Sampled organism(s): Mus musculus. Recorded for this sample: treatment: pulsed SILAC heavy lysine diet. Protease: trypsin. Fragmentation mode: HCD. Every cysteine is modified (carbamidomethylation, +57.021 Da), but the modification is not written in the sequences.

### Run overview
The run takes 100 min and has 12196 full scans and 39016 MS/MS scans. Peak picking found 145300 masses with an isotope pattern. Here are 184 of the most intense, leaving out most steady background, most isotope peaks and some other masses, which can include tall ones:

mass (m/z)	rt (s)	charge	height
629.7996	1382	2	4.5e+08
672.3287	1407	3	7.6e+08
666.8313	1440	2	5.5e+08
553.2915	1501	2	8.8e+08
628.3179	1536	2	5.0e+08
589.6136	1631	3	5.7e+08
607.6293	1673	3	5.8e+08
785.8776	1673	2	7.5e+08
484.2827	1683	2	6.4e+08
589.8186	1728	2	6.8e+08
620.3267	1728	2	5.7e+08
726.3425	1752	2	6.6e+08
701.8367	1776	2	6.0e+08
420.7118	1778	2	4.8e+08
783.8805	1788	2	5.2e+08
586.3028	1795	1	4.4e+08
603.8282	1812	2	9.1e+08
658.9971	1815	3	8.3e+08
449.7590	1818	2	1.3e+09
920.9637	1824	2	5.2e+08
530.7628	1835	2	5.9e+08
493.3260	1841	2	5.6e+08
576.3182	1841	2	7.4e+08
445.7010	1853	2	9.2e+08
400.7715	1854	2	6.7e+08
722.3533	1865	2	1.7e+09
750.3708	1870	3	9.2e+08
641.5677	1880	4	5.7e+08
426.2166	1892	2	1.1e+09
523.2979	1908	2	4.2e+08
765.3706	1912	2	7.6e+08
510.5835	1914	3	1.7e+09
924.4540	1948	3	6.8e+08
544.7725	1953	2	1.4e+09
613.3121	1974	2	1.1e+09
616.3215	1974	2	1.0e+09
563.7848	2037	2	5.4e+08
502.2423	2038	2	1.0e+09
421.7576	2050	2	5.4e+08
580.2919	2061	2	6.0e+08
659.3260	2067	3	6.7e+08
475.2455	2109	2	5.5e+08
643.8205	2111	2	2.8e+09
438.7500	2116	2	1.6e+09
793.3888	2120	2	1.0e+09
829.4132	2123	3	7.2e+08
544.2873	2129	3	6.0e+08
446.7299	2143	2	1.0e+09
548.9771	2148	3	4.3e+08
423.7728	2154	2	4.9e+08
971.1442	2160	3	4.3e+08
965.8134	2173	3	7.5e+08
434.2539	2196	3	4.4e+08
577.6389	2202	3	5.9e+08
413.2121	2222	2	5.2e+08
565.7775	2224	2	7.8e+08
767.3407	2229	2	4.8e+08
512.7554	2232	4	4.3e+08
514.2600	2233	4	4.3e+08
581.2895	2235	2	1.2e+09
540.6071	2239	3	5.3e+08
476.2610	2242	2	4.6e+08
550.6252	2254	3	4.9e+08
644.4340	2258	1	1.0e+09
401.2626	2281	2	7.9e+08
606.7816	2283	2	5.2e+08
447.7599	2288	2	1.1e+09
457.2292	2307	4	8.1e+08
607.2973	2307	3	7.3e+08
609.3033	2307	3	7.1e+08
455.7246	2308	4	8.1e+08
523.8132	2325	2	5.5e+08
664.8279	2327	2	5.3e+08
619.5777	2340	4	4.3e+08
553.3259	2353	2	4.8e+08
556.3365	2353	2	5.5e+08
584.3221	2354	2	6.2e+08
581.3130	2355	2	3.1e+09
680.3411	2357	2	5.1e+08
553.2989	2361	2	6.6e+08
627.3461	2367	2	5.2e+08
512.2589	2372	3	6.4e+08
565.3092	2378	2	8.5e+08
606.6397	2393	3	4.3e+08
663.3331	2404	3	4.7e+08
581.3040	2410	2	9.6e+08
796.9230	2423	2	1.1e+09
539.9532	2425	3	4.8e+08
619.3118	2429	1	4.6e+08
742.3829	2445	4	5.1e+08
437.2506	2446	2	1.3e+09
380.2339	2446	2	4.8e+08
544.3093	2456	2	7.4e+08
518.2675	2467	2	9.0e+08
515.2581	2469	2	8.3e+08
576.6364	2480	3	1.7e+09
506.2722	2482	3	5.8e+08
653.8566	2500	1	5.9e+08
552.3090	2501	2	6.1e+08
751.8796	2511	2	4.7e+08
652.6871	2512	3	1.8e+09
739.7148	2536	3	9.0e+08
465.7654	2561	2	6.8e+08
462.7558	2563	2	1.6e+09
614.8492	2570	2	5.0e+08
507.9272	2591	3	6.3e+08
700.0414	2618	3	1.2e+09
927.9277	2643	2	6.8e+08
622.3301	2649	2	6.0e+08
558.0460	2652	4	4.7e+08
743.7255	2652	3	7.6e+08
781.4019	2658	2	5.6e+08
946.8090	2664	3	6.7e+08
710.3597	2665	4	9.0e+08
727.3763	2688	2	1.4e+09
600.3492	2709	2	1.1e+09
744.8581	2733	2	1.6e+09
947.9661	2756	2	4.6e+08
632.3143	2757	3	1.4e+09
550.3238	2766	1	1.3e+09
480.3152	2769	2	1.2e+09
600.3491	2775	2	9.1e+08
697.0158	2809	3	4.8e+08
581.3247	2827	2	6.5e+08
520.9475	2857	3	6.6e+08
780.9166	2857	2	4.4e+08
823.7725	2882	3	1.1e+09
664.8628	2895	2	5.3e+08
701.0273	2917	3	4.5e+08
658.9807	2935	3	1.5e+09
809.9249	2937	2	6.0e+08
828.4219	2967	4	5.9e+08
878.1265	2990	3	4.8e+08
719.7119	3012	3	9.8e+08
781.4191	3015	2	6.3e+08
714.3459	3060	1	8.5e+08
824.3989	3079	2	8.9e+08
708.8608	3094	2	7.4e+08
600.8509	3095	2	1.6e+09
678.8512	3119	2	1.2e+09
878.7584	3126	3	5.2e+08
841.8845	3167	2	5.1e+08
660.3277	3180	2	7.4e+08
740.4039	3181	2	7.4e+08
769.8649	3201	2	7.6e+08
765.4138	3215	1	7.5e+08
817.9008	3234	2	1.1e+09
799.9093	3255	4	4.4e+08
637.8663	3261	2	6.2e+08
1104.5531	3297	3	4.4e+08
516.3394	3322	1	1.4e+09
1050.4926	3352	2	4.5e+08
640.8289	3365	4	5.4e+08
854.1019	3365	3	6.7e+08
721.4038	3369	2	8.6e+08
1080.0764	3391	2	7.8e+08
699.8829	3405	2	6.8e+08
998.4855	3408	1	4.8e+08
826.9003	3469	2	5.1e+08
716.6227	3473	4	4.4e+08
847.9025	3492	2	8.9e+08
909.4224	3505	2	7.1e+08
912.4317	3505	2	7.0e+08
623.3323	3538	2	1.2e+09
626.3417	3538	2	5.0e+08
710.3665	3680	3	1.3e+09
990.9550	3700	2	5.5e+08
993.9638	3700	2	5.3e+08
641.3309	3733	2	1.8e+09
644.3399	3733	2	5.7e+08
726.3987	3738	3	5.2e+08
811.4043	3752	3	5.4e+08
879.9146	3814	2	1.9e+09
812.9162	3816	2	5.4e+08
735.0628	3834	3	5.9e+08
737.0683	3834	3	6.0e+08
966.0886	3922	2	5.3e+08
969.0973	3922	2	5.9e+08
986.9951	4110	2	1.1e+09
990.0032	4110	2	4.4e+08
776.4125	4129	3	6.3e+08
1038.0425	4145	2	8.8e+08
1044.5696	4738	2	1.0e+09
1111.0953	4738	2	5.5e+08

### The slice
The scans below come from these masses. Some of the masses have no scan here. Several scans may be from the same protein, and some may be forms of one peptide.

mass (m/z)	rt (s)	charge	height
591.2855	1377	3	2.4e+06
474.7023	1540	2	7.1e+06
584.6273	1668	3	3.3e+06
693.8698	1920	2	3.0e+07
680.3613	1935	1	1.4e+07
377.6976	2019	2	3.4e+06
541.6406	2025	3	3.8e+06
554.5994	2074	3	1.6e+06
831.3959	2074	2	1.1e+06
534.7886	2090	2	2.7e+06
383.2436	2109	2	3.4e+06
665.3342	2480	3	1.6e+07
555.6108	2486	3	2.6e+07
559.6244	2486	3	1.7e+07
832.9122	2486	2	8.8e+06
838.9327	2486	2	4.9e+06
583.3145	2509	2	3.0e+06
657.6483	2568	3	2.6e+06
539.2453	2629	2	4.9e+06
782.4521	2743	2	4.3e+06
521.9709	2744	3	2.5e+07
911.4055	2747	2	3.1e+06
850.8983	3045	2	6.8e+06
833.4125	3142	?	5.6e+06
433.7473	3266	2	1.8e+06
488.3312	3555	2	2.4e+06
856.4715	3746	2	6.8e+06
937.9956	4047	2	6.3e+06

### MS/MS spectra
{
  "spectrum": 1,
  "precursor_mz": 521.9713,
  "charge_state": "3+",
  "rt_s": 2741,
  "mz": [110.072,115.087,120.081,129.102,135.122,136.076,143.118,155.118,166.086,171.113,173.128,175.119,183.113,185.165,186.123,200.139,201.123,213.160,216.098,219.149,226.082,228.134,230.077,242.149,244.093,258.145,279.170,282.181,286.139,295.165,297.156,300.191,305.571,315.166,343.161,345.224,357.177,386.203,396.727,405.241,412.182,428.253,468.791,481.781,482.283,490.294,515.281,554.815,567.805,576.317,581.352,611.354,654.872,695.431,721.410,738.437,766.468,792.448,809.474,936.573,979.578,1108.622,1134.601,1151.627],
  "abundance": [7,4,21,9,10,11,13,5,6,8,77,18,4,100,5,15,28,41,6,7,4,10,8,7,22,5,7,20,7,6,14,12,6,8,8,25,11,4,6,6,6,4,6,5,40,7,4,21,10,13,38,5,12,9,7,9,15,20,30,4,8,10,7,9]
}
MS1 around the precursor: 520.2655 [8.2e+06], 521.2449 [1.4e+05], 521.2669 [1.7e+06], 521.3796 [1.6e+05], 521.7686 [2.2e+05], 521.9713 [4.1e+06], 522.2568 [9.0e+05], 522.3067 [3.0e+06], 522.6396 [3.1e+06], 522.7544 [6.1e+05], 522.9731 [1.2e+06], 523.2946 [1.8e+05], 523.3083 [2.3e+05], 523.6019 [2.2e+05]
First choice: VIVSADGRVLHIER
Confidence in the match: 90%
Explained peaks: a2 (185.165); b2 (213.160); int(ADG) (244.093); int(IVS-H2O) (282.181); y1 (175.119); int(IVS) (300.191); y8 (979.578); y8²⁺ (490.294); imm(H) (110.072); y8-NH3²⁺ (481.781); int(VSA) (258.145)

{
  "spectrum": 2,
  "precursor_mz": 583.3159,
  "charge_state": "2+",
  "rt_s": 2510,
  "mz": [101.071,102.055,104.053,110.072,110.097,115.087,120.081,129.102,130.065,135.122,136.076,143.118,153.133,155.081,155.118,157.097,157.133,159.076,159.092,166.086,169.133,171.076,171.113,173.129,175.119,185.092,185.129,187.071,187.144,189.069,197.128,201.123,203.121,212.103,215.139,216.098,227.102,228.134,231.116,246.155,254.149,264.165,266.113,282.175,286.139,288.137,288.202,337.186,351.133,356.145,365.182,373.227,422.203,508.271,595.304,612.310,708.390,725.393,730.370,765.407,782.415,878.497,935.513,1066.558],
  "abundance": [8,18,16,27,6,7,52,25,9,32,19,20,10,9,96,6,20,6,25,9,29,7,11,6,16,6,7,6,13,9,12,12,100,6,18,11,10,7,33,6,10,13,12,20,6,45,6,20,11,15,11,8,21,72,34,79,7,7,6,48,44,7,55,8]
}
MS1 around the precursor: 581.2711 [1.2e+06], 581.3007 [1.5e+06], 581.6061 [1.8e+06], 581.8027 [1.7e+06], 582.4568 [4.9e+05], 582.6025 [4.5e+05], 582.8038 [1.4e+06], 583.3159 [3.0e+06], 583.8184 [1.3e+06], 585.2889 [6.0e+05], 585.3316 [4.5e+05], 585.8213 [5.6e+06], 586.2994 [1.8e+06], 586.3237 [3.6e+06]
First choice: VMGLGLSPEEK(+6)
Confidence in the match: 99%
Explained peaks: a2 (203.121); y4 (508.271); y9 (935.513); y7 (765.407); b3 (288.137); y5 (595.304); b2 (231.116); y1-H2O (135.122); y2 (282.175); imm(E) (102.055); imm(M) (104.053); int(PEE) (356.145); y2-H2O (264.165); y1 (153.133); y10 (1066.558); y8 (878.497); y6 (708.390); int(GLG) (228.134)

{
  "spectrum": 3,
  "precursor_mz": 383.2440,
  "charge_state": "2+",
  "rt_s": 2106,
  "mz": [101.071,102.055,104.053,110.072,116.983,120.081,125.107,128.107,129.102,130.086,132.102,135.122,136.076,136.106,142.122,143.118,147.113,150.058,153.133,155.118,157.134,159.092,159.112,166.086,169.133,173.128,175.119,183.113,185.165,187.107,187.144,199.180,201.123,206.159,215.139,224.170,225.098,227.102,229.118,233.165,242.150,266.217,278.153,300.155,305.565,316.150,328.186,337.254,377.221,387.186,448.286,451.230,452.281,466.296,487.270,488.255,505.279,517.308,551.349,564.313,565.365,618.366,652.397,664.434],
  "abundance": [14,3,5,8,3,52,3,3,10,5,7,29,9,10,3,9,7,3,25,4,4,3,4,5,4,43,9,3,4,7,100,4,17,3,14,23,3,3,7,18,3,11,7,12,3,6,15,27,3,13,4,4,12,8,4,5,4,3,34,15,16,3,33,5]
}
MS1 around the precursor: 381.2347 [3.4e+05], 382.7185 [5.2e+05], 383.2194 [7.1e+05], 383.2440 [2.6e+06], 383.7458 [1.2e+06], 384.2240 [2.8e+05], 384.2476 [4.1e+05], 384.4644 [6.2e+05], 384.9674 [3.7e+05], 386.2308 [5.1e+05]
First choice: TLVDIAK(+6)
Confidence in the match: 98%
Explained peaks: a2 (187.144); y5 (551.349); y1-H2O (135.122); y3 (337.254); y1 (153.133); y2 (224.170); int(LVD) (328.186); b2 (215.139); y4 (452.281); int(DIA) (300.155); y1-NH3 (136.106); y6 (664.434); y2-H2O (206.159)

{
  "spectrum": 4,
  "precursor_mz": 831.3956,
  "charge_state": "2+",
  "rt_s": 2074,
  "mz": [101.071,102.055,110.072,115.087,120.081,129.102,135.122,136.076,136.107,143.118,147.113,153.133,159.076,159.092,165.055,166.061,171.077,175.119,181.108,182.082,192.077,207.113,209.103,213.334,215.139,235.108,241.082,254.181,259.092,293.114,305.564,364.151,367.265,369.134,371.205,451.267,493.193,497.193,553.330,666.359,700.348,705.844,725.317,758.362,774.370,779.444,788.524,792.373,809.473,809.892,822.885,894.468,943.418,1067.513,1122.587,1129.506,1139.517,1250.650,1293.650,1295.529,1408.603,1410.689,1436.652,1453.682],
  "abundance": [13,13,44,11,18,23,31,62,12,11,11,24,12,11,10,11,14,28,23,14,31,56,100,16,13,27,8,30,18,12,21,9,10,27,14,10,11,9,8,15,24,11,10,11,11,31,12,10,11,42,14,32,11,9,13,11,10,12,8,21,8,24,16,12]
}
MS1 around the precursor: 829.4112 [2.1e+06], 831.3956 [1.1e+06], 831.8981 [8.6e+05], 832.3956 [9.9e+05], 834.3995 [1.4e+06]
First choice: AHCQNR(cit)DLSQYIR
Confidence in the match: 90%
Explained peaks: b2 (209.103); imm(Y) (136.076); imm(H) (110.072); y7 (894.468); y6 (779.444); y1 (175.119); b3 (369.134); a2 (181.108); y11-NH3 (1436.652); y5 (666.359); parent-NH3²⁺ (822.885); imm(Q) (101.071); y11 (1453.682); y3 (451.267); b4 (497.193); y10 (1293.650)

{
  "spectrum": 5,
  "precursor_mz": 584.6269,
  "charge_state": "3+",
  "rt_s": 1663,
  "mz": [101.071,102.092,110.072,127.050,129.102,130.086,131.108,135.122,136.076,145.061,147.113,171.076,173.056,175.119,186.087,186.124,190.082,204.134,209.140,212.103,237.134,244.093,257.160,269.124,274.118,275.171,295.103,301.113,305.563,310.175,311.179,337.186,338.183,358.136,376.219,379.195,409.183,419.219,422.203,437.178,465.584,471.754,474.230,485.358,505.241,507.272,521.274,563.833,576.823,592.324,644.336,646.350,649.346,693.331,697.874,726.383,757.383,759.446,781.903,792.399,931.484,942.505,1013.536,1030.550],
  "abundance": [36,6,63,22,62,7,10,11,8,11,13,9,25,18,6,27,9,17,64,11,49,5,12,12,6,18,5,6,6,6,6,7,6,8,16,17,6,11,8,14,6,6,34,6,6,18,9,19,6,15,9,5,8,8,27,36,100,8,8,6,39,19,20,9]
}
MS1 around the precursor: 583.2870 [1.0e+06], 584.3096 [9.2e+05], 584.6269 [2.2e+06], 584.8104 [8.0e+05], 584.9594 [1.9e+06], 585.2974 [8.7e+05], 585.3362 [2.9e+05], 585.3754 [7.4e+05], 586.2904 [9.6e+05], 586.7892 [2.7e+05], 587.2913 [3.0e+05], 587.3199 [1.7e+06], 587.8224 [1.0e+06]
First choice: GDQGPNGLAGKP(ox)GLP(ox)GER
Confidence in the match: 75%
Explained peaks: y7 (757.383); y15²⁺ (726.383); imm(Q) (101.071); y4 (474.230); y14²⁺ (697.874); b2 (173.056); y10 (1013.536); y9 (942.505); y10²⁺ (507.272); y1 (175.119); y7²⁺ (379.195); y12²⁺ (592.324); b5-H2O (437.178); int(GPN) (269.124); int(AGK) (257.160); a2 (145.061); y6 (644.336); y13²⁺ (649.346); y16-NH3²⁺ (781.903); b4 (358.136); b3 (301.113); y9²⁺ (471.754)

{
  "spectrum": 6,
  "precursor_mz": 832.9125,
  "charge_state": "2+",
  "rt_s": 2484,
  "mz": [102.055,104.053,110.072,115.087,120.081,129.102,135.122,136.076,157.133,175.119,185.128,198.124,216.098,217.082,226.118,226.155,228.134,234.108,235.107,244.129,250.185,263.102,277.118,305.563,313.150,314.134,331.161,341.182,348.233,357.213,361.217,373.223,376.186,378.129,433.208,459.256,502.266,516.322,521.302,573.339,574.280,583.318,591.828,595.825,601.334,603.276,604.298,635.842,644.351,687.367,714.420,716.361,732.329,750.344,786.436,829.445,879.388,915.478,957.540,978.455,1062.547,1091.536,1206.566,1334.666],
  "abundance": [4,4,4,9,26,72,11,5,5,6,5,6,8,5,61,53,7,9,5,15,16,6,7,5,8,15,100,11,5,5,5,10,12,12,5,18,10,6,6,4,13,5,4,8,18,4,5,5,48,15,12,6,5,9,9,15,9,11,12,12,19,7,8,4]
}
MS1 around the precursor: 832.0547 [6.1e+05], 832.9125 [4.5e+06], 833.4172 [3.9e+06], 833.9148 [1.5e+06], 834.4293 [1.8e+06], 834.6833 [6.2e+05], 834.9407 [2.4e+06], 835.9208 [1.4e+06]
First choice: FDDPKFEVIDKPQS
Confidence in the match: 99%
Explained peaks: y3 (331.161); int(PQ) (226.118); int(PK) (226.155); y11²⁺ (644.351); imm(F) (120.081); y9 (1062.547); y4 (459.256); int(PKFEV) (601.334); int(DK) (244.129); y3-NH3 (314.134); y6 (687.367); y5 (574.280); b3 (378.129); int(FEV) (376.186); int(PKFEVI) (714.420); b8 (978.455); y8 (915.478); int(DPK) (341.182); int(PKF) (373.223); int(PKFE) (502.266); b7 (879.388); y2 (234.108); b6 (750.344); y7 (786.436); b10 (1206.566); y10²⁺ (595.825); y2-H2O (216.098); y3-H2O (313.150); b9 (1091.536); int(FE) (277.118); b12²⁺ (716.361); int(PQ-CO) (198.124); b2 (263.102); y11-NH3²⁺ (635.842); y2-NH3 (217.082); b6-H2O (732.329); a2 (235.107); int(IDK) (357.213); b5 (603.276); imm(E) (102.055); b11 (1334.666)

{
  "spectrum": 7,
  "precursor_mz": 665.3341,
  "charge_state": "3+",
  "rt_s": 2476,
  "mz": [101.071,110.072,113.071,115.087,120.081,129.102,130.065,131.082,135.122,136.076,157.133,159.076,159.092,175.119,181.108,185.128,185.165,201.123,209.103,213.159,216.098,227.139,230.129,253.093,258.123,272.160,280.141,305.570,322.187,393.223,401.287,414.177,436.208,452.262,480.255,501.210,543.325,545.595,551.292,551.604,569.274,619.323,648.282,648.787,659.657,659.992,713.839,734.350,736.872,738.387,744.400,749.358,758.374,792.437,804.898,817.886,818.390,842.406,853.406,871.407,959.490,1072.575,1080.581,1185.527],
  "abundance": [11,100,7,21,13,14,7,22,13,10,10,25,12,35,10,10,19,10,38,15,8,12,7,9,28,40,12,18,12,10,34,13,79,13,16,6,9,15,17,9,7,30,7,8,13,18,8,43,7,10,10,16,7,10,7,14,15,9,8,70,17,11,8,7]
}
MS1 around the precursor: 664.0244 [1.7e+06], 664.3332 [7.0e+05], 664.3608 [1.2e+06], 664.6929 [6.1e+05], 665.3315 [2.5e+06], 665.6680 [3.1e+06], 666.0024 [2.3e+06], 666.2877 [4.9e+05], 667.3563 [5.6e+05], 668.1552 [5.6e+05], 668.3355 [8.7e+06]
First choice: unknown

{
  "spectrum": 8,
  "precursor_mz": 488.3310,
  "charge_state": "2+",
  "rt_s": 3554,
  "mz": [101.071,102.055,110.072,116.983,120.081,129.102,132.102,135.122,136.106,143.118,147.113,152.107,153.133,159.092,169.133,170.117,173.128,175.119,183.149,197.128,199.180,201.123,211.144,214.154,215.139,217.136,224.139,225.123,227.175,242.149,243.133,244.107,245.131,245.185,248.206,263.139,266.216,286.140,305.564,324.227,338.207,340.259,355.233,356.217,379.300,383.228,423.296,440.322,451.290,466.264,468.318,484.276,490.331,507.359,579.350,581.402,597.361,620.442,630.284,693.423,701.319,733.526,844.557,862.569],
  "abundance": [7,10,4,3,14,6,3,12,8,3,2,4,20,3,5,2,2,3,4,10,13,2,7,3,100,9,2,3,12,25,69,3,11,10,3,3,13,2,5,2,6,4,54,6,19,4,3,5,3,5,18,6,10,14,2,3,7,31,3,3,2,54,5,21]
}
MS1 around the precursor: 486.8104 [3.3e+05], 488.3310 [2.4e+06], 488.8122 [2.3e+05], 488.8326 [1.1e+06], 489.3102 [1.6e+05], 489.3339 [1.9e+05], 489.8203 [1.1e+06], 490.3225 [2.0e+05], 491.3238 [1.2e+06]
First choice: LEILQLLK(+6)
Confidence in the match: 50%
Lower-ranked matches: LEILQIIK(+6) 50%
Explained peaks (first sequence): a2 (215.139); b2 (243.133); y6 (733.526); int(ILQ) (355.233); y5 (620.442); int(LQ) (242.149); y7 (862.569); y1 (153.133); y3 (379.300); int(ILQL) (468.318); y4 (507.359); y2 (266.216); int(IL-CO) (199.180); int(IL) (227.175); y1-H2O (135.122); imm(E) (102.055); y4-NH3 (490.331); y1-NH3 (136.106); imm(Q) (101.071); b5 (597.361); int(EILQ) (484.276); b3-H2O (338.207); b3 (356.217); y7-H2O (844.557); b4-H2O (451.290); int(LQ-CO) (214.154); y2-H2O (248.206); b6-NH3 (693.423); b2-H2O (225.123); b5-H2O (579.350)

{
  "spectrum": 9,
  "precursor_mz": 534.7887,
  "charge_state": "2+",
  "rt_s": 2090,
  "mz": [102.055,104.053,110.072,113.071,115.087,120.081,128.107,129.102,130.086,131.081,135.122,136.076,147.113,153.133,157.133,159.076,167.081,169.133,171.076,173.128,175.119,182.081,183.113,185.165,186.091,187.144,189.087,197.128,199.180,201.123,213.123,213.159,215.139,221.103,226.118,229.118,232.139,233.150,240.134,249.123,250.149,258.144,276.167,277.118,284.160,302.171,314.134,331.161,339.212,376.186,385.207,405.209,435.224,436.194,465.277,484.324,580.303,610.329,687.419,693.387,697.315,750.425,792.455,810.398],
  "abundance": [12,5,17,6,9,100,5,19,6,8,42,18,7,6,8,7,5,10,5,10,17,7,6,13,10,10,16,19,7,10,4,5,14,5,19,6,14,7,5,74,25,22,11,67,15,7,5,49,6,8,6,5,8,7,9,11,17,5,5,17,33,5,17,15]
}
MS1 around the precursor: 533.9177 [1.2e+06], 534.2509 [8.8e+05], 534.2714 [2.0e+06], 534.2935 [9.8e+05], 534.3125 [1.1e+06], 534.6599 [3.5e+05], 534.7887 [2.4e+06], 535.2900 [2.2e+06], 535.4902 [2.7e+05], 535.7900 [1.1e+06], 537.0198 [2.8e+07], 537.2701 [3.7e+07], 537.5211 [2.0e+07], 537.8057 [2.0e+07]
First choice: FEVIDK(+6)PQS
Confidence in the match: 99%
Explained peaks: imm(F) (120.081); a2 (249.123); b2 (277.118); y3 (331.161); y7 (792.455); y6 (693.387); y5 (580.303); imm(E) (102.055); y4 (465.277); b3 (376.186); y3-NH3 (314.134)

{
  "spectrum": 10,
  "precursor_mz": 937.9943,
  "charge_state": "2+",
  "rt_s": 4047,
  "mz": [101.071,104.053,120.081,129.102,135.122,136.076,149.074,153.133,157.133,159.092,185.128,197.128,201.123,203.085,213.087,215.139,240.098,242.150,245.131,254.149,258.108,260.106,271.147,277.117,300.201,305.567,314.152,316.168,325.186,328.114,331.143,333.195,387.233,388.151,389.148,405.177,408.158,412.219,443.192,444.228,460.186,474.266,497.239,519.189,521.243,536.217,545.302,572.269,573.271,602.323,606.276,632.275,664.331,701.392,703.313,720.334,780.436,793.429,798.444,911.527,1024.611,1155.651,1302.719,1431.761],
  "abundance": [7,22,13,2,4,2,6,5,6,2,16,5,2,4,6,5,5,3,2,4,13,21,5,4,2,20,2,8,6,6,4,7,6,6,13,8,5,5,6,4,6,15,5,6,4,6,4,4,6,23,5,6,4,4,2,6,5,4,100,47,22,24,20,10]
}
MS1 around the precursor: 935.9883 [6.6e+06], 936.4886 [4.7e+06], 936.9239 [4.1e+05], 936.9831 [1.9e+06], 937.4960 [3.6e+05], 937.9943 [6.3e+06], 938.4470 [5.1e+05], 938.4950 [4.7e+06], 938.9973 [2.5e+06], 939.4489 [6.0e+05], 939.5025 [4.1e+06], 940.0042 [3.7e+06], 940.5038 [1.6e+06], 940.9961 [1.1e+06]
First choice: LAMQEFMILPVGASSFK(+6)
Confidence in the match: 99%
Explained peaks: y8 (798.444); y9 (911.527); y11 (1155.651); y6 (602.323); imm(M) (104.053); y10 (1024.611); int(MQ) (260.106); y12 (1302.719); b2 (185.128); y4 (474.266); int(MQE) (389.148); int(QE) (258.108); imm(F) (120.081); y13 (1431.761); int(QEF) (405.177); b3 (316.168); imm(Q) (101.071); a2 (157.133); int(PVGA) (325.186); b6 (720.334); y3 (387.233); int(MQEF) (536.217); b5 (573.271); int(AMQE) (460.186); int(PVGAS) (412.219); int(QE-H2O) (240.098); int(EFM) (408.158); int(PV) (197.128); y1 (153.133); y8-H2O (780.436); int(AMQ) (331.143); b4 (444.228); y5 (545.302); int(EF) (277.117); y1-H2O (135.122); int(AM) (203.085); int(EFMI) (521.243); int(PVG) (254.149); y7 (701.392); b6-NH3 (703.313); int(MI) (245.131); y2 (300.201)

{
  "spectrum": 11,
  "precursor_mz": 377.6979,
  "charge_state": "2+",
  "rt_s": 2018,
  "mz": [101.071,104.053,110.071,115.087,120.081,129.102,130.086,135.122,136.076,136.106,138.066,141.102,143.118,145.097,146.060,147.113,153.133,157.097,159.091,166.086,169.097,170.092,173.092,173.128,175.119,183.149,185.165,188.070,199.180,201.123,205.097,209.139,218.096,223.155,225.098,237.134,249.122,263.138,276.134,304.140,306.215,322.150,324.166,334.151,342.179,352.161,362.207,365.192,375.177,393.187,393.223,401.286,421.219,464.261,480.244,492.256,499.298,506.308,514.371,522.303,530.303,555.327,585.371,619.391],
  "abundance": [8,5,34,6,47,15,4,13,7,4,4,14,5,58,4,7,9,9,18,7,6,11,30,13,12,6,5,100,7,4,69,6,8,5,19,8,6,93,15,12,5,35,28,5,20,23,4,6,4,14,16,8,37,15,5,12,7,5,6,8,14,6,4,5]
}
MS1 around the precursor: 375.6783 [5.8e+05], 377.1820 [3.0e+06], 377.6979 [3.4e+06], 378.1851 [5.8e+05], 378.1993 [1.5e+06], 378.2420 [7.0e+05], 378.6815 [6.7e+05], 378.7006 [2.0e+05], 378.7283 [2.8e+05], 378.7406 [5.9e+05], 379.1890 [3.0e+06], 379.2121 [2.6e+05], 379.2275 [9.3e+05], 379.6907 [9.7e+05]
First choice: APSHVPF
Confidence in the match: 95%
Explained peaks: y2 (263.138); imm(F) (120.081); int(PSHV) (421.219); int(PSH) (322.150); imm(H) (110.071); int(SHV) (324.166); y6²⁺ (342.179); a5 (464.261); a2 (141.102); b4 (393.187); int(PSH-H2O) (304.140); b5 (492.256); y1 (166.086); b2 (169.097); a4 (365.192); y3 (362.207); b4-H2O (375.177)

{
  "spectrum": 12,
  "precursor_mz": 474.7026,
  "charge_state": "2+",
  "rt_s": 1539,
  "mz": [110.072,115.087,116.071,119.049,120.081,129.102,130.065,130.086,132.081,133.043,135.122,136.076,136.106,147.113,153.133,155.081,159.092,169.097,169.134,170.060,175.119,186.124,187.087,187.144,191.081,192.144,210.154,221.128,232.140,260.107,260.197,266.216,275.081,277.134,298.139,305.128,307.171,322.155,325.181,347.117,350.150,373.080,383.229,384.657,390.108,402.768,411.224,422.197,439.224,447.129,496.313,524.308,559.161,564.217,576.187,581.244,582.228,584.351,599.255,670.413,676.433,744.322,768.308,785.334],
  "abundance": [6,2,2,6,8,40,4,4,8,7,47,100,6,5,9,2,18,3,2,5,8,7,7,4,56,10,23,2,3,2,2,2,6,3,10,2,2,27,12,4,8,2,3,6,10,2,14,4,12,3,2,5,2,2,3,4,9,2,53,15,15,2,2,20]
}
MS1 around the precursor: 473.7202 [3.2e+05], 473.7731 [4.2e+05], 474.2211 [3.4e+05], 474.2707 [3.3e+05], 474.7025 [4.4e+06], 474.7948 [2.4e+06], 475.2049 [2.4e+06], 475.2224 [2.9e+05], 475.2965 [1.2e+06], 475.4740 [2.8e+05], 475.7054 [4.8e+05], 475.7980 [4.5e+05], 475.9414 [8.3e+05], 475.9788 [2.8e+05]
First choice: YWCNDGK(+6)
Confidence in the match: 99%
Explained peaks: imm(Y) (136.076); y5 (599.255); y1-H2O (135.122); a2 (322.155); y2 (210.154); y6 (785.334); imm(W) (159.092); y3 (325.181); y4 (439.224); int(CND) (390.108); y2-H2O (192.144); y1 (153.133); y5-NH3 (582.228); b2 (350.150); imm(C(cam)) (133.043); y6-NH3²⁺ (384.657); int(CN) (275.081); y1-NH3 (136.106); y5-H2O (581.244); int(WC) (347.117); y4-NH3 (422.197); int(CNDG) (447.129); int(WCND) (576.187); y6-NH3 (768.308); y3-H2O (307.171)

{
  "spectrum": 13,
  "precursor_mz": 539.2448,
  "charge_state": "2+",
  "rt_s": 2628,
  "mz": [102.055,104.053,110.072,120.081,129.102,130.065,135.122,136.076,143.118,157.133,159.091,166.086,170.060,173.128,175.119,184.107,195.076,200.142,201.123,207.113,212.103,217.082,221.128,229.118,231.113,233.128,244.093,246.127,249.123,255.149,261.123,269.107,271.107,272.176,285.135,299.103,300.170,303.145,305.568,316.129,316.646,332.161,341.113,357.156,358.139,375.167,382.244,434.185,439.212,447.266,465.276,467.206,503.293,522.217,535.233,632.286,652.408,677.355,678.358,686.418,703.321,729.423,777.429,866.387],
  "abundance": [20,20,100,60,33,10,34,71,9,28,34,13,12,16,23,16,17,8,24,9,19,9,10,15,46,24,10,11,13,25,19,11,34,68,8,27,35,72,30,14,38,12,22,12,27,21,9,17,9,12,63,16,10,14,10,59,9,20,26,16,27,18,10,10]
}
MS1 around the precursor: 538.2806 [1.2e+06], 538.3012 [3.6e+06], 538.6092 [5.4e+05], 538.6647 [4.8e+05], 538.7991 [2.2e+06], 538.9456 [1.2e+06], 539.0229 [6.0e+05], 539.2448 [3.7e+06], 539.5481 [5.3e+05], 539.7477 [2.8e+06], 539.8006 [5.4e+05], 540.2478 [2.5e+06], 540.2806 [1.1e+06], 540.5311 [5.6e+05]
First choice: NPYAPTMHF
Confidence in the match: 99%
Explained peaks: imm(H) (110.072); y2 (303.145); imm(Y) (136.076); imm(F) (120.081); y5 (632.286); y5²⁺ (316.646); b3-NH3 (358.139); y6 (703.321); b3 (375.167); imm(M) (104.053); b2 (212.103); b2-NH3 (195.076); y3 (434.185); int(PTMH) (467.206); a2 (184.107); y1 (166.086); int(PYA) (332.161); b3-H2O (357.156); y7 (866.387); y4 (535.233); y2-H2O (285.135)

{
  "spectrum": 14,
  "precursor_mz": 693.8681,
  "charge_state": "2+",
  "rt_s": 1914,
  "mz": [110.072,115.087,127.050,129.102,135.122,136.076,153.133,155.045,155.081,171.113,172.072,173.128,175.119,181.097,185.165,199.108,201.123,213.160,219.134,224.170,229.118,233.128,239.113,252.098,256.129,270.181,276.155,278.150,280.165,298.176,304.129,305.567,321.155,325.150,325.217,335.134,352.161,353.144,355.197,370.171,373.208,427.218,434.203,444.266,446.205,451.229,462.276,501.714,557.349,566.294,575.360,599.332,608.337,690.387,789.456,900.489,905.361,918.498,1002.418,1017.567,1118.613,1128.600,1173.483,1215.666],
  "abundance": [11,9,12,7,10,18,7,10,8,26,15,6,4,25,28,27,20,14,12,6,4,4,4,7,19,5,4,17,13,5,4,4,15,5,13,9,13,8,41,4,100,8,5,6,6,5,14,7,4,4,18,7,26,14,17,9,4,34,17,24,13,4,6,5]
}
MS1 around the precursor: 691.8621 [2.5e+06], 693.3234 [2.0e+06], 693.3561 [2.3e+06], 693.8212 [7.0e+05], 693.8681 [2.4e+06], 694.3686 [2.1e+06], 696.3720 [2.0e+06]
First choice: GNPTVEVDLHTAK(+6)
Confidence in the match: 99%
Explained peaks: y8 (918.498); y11²⁺ (608.337); y9 (1017.567); y5 (575.360); y7 (789.456); b2 (172.072); y6 (690.387); y4 (462.276); b4-H2O (352.161); y10 (1118.613); y3 (325.217); int(PTV-H2O) (280.165); imm(H) (110.072); y1-H2O (135.122); b2-NH3 (155.045); y8-H2O (900.489); int(PTVE) (427.218); b4-NH3 (353.144); y1 (153.133); y11-H2O²⁺ (599.332); b3-NH3 (252.098); y2 (224.170); y4-H2O (444.266); y11 (1215.666); b5-H2O (451.229); int(PTV) (298.176); b4 (370.171); y5-H2O (557.349)

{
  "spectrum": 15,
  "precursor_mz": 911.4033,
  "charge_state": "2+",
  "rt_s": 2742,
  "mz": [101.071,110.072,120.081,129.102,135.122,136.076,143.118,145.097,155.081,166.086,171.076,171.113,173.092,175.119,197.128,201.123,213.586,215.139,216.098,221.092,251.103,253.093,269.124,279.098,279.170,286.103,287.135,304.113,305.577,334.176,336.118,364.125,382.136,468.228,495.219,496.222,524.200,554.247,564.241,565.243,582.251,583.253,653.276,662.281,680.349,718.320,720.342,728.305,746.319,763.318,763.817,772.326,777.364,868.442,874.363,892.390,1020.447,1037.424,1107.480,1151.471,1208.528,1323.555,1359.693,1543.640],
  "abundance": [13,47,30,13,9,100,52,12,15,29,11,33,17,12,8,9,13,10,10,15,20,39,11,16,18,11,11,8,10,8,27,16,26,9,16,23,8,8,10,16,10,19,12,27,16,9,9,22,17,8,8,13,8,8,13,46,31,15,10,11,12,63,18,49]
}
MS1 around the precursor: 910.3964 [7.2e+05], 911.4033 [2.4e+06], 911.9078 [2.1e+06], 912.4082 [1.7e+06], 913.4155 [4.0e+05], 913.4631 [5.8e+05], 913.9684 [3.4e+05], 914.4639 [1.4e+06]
First choice: ATNYNRGDQSTDYGIF
Confidence in the match: 99%
Explained peaks: imm(Y) (136.076); b12 (1323.555); int(GI-CO) (143.118); b14 (1543.640); b8 (892.390); int(GI) (171.113); b9 (1020.447); imm(F) (120.081); y1 (166.086); b12²⁺ (662.281); int(DYG) (336.118); int(DY-CO) (251.103); y2 (279.170); b2 (173.092); int(DY) (279.098); b2-H2O (155.081); int(YG) (221.092); imm(Q) (101.071); b14²⁺ (772.326); b12-H2O²⁺ (653.276); b11 (1208.528); a2 (145.097); int(STD-H2O) (286.103); b3-H2O (269.124); b3 (287.135); int(TN) (216.098); b10 (1107.480); b5 (564.241); b6 (720.342); b14-NH3²⁺ (763.817); int(STD) (304.113); b10²⁺ (554.247); b7 (777.364); int(YGI) (334.176); b14-H2O²⁺ (763.318)

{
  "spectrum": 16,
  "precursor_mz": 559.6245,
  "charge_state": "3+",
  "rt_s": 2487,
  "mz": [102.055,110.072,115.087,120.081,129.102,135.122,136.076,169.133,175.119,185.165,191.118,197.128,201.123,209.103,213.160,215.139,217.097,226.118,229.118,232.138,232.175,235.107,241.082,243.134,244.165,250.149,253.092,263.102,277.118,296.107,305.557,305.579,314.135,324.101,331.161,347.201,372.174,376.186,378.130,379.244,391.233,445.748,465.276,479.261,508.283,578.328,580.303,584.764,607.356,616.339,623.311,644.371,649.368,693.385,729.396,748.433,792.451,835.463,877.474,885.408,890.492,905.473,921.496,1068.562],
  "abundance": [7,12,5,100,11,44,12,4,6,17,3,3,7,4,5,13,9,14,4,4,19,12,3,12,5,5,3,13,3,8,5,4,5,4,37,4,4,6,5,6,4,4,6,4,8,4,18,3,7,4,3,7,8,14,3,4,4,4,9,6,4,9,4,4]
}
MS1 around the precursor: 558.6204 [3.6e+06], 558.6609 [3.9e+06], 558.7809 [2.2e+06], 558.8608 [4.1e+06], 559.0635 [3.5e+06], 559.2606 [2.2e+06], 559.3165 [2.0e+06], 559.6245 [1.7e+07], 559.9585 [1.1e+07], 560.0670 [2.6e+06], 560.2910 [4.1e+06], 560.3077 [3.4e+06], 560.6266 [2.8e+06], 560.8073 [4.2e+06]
Compared with scan 6, this peptide measures about 12.04 Da heavier. Shared peaks include that scan's b2, b3 and y3.
First choice: FDDPK(+6)FEVIDK(+6)PQS
Confidence in the match: 99%
Explained peaks: imm(F) (120.081); y3 (331.161); y5 (580.303); y6 (693.385); b2 (263.102); a2 (235.107); int(PK(+6)FE) (508.283); int(PK(+6)FEV) (607.356); imm(E) (102.055); b7 (885.408); y4 (465.276); int(PK(+6)F) (379.244); int(FEV) (376.186); y3-NH3 (314.135); b3 (378.130); y8 (921.496); y9 (1068.562); y6²⁺ (347.201); y7 (792.451)

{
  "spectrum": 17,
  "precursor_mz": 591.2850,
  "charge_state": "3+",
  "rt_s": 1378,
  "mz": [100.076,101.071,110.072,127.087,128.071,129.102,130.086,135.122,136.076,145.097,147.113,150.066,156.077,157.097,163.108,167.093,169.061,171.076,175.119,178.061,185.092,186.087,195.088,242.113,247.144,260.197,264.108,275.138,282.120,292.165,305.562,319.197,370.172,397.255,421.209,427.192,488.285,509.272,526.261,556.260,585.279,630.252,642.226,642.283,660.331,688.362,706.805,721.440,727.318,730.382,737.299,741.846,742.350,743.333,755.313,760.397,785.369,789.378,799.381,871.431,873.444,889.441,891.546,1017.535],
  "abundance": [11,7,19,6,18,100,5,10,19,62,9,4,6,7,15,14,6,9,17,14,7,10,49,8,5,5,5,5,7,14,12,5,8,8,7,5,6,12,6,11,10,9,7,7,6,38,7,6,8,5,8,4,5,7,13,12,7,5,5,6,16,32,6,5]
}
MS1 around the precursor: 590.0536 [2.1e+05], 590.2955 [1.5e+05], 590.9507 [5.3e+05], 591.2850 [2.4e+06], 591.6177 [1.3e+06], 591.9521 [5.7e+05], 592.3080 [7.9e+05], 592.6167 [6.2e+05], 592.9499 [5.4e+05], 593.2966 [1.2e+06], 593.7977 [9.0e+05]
First choice: SPSPGRREEDGDELAR as its M+1 isotope
Confidence in the match: 70%
Explained peaks: y1 (175.119); b10²⁺ (556.260); parent-NH3³⁺ (585.279); y14-NH3²⁺ (785.369); b2 (185.092); a2 (157.097); b12²⁺ (642.283); b13²⁺ (706.805); y4 (488.285); y6 (660.331); y13-NH3²⁺+i (742.350); y13-NH3²⁺ (741.846)

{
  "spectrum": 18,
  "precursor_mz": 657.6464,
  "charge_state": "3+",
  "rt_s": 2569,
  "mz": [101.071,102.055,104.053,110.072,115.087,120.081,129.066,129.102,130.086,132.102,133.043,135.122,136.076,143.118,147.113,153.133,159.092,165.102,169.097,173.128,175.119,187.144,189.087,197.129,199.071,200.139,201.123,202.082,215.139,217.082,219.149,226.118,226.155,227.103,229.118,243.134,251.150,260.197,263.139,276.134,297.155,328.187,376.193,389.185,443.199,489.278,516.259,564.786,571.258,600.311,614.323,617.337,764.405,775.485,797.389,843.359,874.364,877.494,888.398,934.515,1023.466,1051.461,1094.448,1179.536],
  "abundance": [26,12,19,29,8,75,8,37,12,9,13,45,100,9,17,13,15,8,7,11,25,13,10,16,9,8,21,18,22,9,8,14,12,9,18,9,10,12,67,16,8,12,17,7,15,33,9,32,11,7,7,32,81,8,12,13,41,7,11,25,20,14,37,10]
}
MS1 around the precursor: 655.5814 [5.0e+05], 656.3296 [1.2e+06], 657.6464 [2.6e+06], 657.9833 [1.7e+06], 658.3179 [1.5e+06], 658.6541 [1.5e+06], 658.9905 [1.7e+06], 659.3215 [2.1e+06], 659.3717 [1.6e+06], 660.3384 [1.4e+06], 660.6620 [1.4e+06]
First choice: NRGDQSTDYGIFQINSR
Confidence in the match: 99%
Explained peaks: imm(Y) (136.076); y6 (764.405); imm(F) (120.081); b8 (874.364); b10 (1094.448); y4 (489.278); y5 (617.337); imm(Q) (101.071); y8 (934.515); y1 (175.119); y3 (376.193); b4 (443.199); b5 (571.258); y7 (877.494); y5-NH3 (600.311)

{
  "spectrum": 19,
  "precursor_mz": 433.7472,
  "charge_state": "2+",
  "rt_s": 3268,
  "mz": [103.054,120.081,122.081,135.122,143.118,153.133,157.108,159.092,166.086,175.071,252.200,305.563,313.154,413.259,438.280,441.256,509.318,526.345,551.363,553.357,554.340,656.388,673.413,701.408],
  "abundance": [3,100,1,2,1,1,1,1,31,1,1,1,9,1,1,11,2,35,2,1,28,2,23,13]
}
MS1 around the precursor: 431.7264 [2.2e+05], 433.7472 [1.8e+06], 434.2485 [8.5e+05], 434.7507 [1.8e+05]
First choice: RGIGGIFF
Confidence in the match: 60%
Explained peaks: imm(F) (120.081); a6 (526.345); y1 (166.086); b6 (554.340); a7 (673.413); b7 (701.408); b5 (441.256); y2 (313.154); a5 (413.259)

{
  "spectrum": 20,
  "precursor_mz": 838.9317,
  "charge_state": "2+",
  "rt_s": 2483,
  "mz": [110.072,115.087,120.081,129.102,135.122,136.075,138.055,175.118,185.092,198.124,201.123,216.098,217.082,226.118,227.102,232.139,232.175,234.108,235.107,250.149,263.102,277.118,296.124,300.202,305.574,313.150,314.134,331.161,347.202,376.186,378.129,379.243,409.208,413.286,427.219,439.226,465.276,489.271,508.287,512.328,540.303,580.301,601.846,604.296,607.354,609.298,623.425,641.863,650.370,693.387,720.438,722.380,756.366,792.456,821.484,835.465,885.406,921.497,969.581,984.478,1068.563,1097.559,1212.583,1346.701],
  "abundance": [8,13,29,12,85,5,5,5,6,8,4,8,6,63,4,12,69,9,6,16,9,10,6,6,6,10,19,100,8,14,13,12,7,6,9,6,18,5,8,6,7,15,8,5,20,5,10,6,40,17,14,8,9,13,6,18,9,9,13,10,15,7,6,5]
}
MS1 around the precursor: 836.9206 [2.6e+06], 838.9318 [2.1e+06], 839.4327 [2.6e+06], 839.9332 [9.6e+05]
The same neutral mass as scan 16, in a different charge state and at about the same time. The peaks in common include that scan's b7, y3, y4, y5, y6, y7, y8 and y9.
First choice: FDDPK(+6)FEVIDK(+6)PQS
Confidence in the match: 99%
Explained peaks: y3 (331.161); int(PK(+6)) (232.175); int(PQ) (226.118); y11²⁺ (650.370); imm(F) (120.081); int(PK(+6)FEV) (607.354); y3-NH3 (314.134); y4 (465.276); y6 (693.387); int(DK(+6)) (250.149); y9 (1068.563); y5 (580.301); int(FEV) (376.186); int(PK(+6)FEVI) (720.438); b3 (378.129); y7 (792.456); int(PK(+6)F) (379.243); int(FE) (277.118); b8 (984.478); y3-H2O (313.150); y8 (921.497); b7 (885.406); y2 (234.108); b2 (263.102); b6 (756.366); int(PK(+6)FE) (508.287); y10²⁺ (601.846); int(DPK(+6)) (347.202); y2-H2O (216.098); b12²⁺ (722.380); int(PQ-CO) (198.124); b9 (1097.559); b10 (1212.583); y2-NH3 (217.082); a2 (235.107); y11-NH3²⁺ (641.863); int(FEVI) (489.271); b5 (609.298); b11 (1346.701)

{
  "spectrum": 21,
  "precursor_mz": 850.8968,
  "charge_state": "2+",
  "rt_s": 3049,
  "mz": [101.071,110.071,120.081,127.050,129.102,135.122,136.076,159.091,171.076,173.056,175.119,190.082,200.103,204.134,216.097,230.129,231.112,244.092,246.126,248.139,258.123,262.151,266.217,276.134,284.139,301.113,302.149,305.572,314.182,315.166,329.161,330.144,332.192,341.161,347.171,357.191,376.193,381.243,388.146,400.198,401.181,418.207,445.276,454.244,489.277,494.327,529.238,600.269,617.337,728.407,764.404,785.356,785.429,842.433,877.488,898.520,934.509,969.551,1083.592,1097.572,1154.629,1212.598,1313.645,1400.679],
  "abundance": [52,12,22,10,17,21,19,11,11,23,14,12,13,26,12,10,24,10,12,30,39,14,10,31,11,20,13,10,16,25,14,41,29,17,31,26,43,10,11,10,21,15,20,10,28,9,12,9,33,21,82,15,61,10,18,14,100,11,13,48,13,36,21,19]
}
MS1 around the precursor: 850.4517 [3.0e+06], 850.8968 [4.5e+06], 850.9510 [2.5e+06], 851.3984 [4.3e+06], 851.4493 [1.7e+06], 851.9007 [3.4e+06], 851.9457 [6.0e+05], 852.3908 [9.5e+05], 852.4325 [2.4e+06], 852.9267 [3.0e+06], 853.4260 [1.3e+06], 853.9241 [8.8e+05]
Relative to scan 18, this peptide measures about 270.14 Da lighter. Shared peaks include that scan's y1, y3, y4, y5, y6, y7 and y8. Shifted by that mass: scan 18's b4 to 173.056 (b2 here), b5 to 301.113 (b3 here).
First choice: GDQSTDYGIFQINSR
Confidence in the match: 99%
Explained peaks: y8 (934.509); y6 (764.404); imm(Q) (101.071); y9 (1097.572); y3 (376.193); y10 (1212.598); y5 (617.337); y4 (489.277); int(INS) (315.166); b2 (173.056); imm(F) (120.081); y11 (1313.645); b3 (301.113); imm(Y) (136.076); y12 (1400.679); y7 (877.488); y1 (175.119); y2 (262.151); b4 (388.146)

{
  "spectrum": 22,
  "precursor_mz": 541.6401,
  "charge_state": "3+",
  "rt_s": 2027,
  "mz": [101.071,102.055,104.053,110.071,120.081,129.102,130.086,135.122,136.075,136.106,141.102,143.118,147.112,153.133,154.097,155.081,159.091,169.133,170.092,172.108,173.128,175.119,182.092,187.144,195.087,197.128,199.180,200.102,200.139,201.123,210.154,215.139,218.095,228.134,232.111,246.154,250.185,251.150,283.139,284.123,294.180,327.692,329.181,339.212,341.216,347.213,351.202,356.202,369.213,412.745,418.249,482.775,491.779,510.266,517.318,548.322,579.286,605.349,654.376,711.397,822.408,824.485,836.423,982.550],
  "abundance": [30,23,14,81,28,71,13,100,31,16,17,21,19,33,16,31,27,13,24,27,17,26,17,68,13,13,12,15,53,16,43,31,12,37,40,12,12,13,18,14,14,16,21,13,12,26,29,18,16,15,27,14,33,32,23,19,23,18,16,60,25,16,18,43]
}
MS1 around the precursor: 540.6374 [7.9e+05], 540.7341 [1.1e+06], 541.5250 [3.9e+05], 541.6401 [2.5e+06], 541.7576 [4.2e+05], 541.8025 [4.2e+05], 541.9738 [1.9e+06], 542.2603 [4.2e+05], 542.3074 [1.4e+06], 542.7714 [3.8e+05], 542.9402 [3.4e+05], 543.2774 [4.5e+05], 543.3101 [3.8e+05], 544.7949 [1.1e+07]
First choice: QATINIGTIGHVAHGK(+6)
Confidence in the match: 99%
Explained peaks: y1-H2O (135.122); imm(H) (110.071); int(TI-CO) (187.144); y7 (711.397); int(IN-CO) (200.139); y10 (982.550); y2 (210.154); int(IN) (228.134); y10²⁺ (491.779); y1 (153.133); b5-H2O (510.266); int(TI) (215.139); a1 (101.071); y4 (418.249); a2 (172.108); y3 (347.213); y5 (517.318); int(TIN) (329.181); y11²⁺ (548.322); y7²⁺ (356.202); b3-H2O (283.139); b2-H2O (182.092); y6²⁺ (327.692); y1-NH3 (136.106); y6 (654.376); y8 (824.485); b2 (200.102); y8²⁺ (412.745); y10-H2O²⁺ (482.775); b3-NH3 (284.123); int(TI-H2O) (197.128); int(GH) (195.087); int(INI) (341.216)

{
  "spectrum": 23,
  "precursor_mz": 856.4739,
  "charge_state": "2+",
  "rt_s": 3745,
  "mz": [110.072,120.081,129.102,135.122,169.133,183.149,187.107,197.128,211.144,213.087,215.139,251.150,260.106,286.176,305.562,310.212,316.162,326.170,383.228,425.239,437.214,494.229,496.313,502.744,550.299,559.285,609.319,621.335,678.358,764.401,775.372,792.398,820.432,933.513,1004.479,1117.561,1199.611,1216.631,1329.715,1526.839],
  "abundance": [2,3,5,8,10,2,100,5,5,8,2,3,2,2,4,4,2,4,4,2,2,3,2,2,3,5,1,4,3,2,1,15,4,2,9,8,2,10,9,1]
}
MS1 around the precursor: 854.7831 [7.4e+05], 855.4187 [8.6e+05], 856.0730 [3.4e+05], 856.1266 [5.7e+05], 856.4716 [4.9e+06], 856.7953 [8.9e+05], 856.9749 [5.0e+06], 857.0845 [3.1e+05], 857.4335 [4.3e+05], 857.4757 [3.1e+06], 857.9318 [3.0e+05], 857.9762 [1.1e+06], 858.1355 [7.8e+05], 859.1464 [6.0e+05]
First choice: HIADLAGNPDLVLPVPA
Confidence in the match: 99%
Explained peaks: y2 (187.107); b8 (792.398); b12 (1216.631); int(PV-CO) (169.133); b10 (1004.479); b13 (1329.715); b11 (1117.561); int(PD) (213.087); int(PV) (197.128); int(LP) (211.144); b11²⁺ (559.285); int(VLP) (310.212); y4 (383.228); b6 (621.335); int(PDL) (326.170); b2 (251.150); b7 (678.358); b10-NH3²⁺ (494.229); b5 (550.299); b10²⁺ (502.744); b4 (437.214); y5 (496.313); int(LP-CO) (183.149); imm(H) (110.072); int(PDLV) (425.239); y3 (286.176); b12-NH3 (1199.611); a8 (764.401); b8-NH3 (775.372)

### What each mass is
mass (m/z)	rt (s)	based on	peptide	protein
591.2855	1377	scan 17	SPSPGRREEDGDELAR as its M+1 isotope (uncertain)	Cpox, if the peptide is right
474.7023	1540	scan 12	YWCNDGK(+6)	Lyz2 (or a close relative)
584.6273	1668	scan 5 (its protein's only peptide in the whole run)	GDQGPNGLAGKP(ox)GLP(ox)GER (uncertain)	Col8a2, if the peptide is right (rests on one peptide)
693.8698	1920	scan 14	GNPTVEVDLHTAK(+6)	Eno3
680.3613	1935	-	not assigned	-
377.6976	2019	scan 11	APSHVPF	Aifm1
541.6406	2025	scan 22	QATINIGTIGHVAHGK(+6)	Eif2s3x (or a close relative)
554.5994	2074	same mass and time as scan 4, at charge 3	AHCQNR(cit)DLSQYIR	Lyz2
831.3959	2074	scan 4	AHCQNR(cit)DLSQYIR	Lyz2
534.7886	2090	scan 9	FEVIDK(+6)PQS	Atp5pf
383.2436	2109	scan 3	TLVDIAK(+6)	Cct7 (or a close relative)
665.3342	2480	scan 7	not assigned	-
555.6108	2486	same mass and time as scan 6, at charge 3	FDDPKFEVIDKPQS	Atp5pf
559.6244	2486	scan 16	FDDPK(+6)FEVIDK(+6)PQS	Atp5pf
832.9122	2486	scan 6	FDDPKFEVIDKPQS	Atp5pf
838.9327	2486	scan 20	FDDPK(+6)FEVIDK(+6)PQS	Atp5pf
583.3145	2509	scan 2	VMGLGLSPEEK(+6)	Aifm1
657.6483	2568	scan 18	NRGDQSTDYGIFQINSR	Lyz2
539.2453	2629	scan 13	NPYAPTMHF	Cpox
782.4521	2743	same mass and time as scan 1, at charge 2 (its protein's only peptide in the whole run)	VIVSADGRVLHIER	Hmcn2 (rests on one peptide)
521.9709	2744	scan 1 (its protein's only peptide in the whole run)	VIVSADGRVLHIER	Hmcn2 (rests on one peptide)
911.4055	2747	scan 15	ATNYNRGDQSTDYGIF	Lyz2
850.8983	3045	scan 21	GDQSTDYGIFQINSR	Lyz2
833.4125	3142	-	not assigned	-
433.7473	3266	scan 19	RGIGGIFF (uncertain)	Cpox, if the peptide is right
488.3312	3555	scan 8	LEILQLLK(+6) (I or L uncertain)	Srp68 (or a close relative)
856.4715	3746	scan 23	HIADLAGNPDLVLPVPA	Eno3
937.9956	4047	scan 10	LAMQEFMILPVGASSFK(+6)	Eno3

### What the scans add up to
- Scans 2 and 11: 2 peptides of Apoptosis-inducing factor 1, mitochondrial (Aifm1, Q9Z0X1). These scans cover residues 98-108 and 127-133 of its 612 residues.
- Scans 4, 12, 15, 18 and 21: 5 peptides of Lysozyme C-2 (Lyz2, P08905). These scans cover residues 60-87 and 132-144 of its 148 residues. 1 of the peptides could also come from a close relative.
- Scans 6, 9, 16 and 20: 2 peptides of ATP synthase peripheral stalk subunit F6, mitochondrial (Atp5pf, P97450). These scans cover residues 95-108 of its 108 residues.
- Scans 10, 14 and 23: 3 peptides of Beta-enolase (Eno3, P21550). These scans cover residues 16-28, 133-149 and 163-179 of its 434 residues.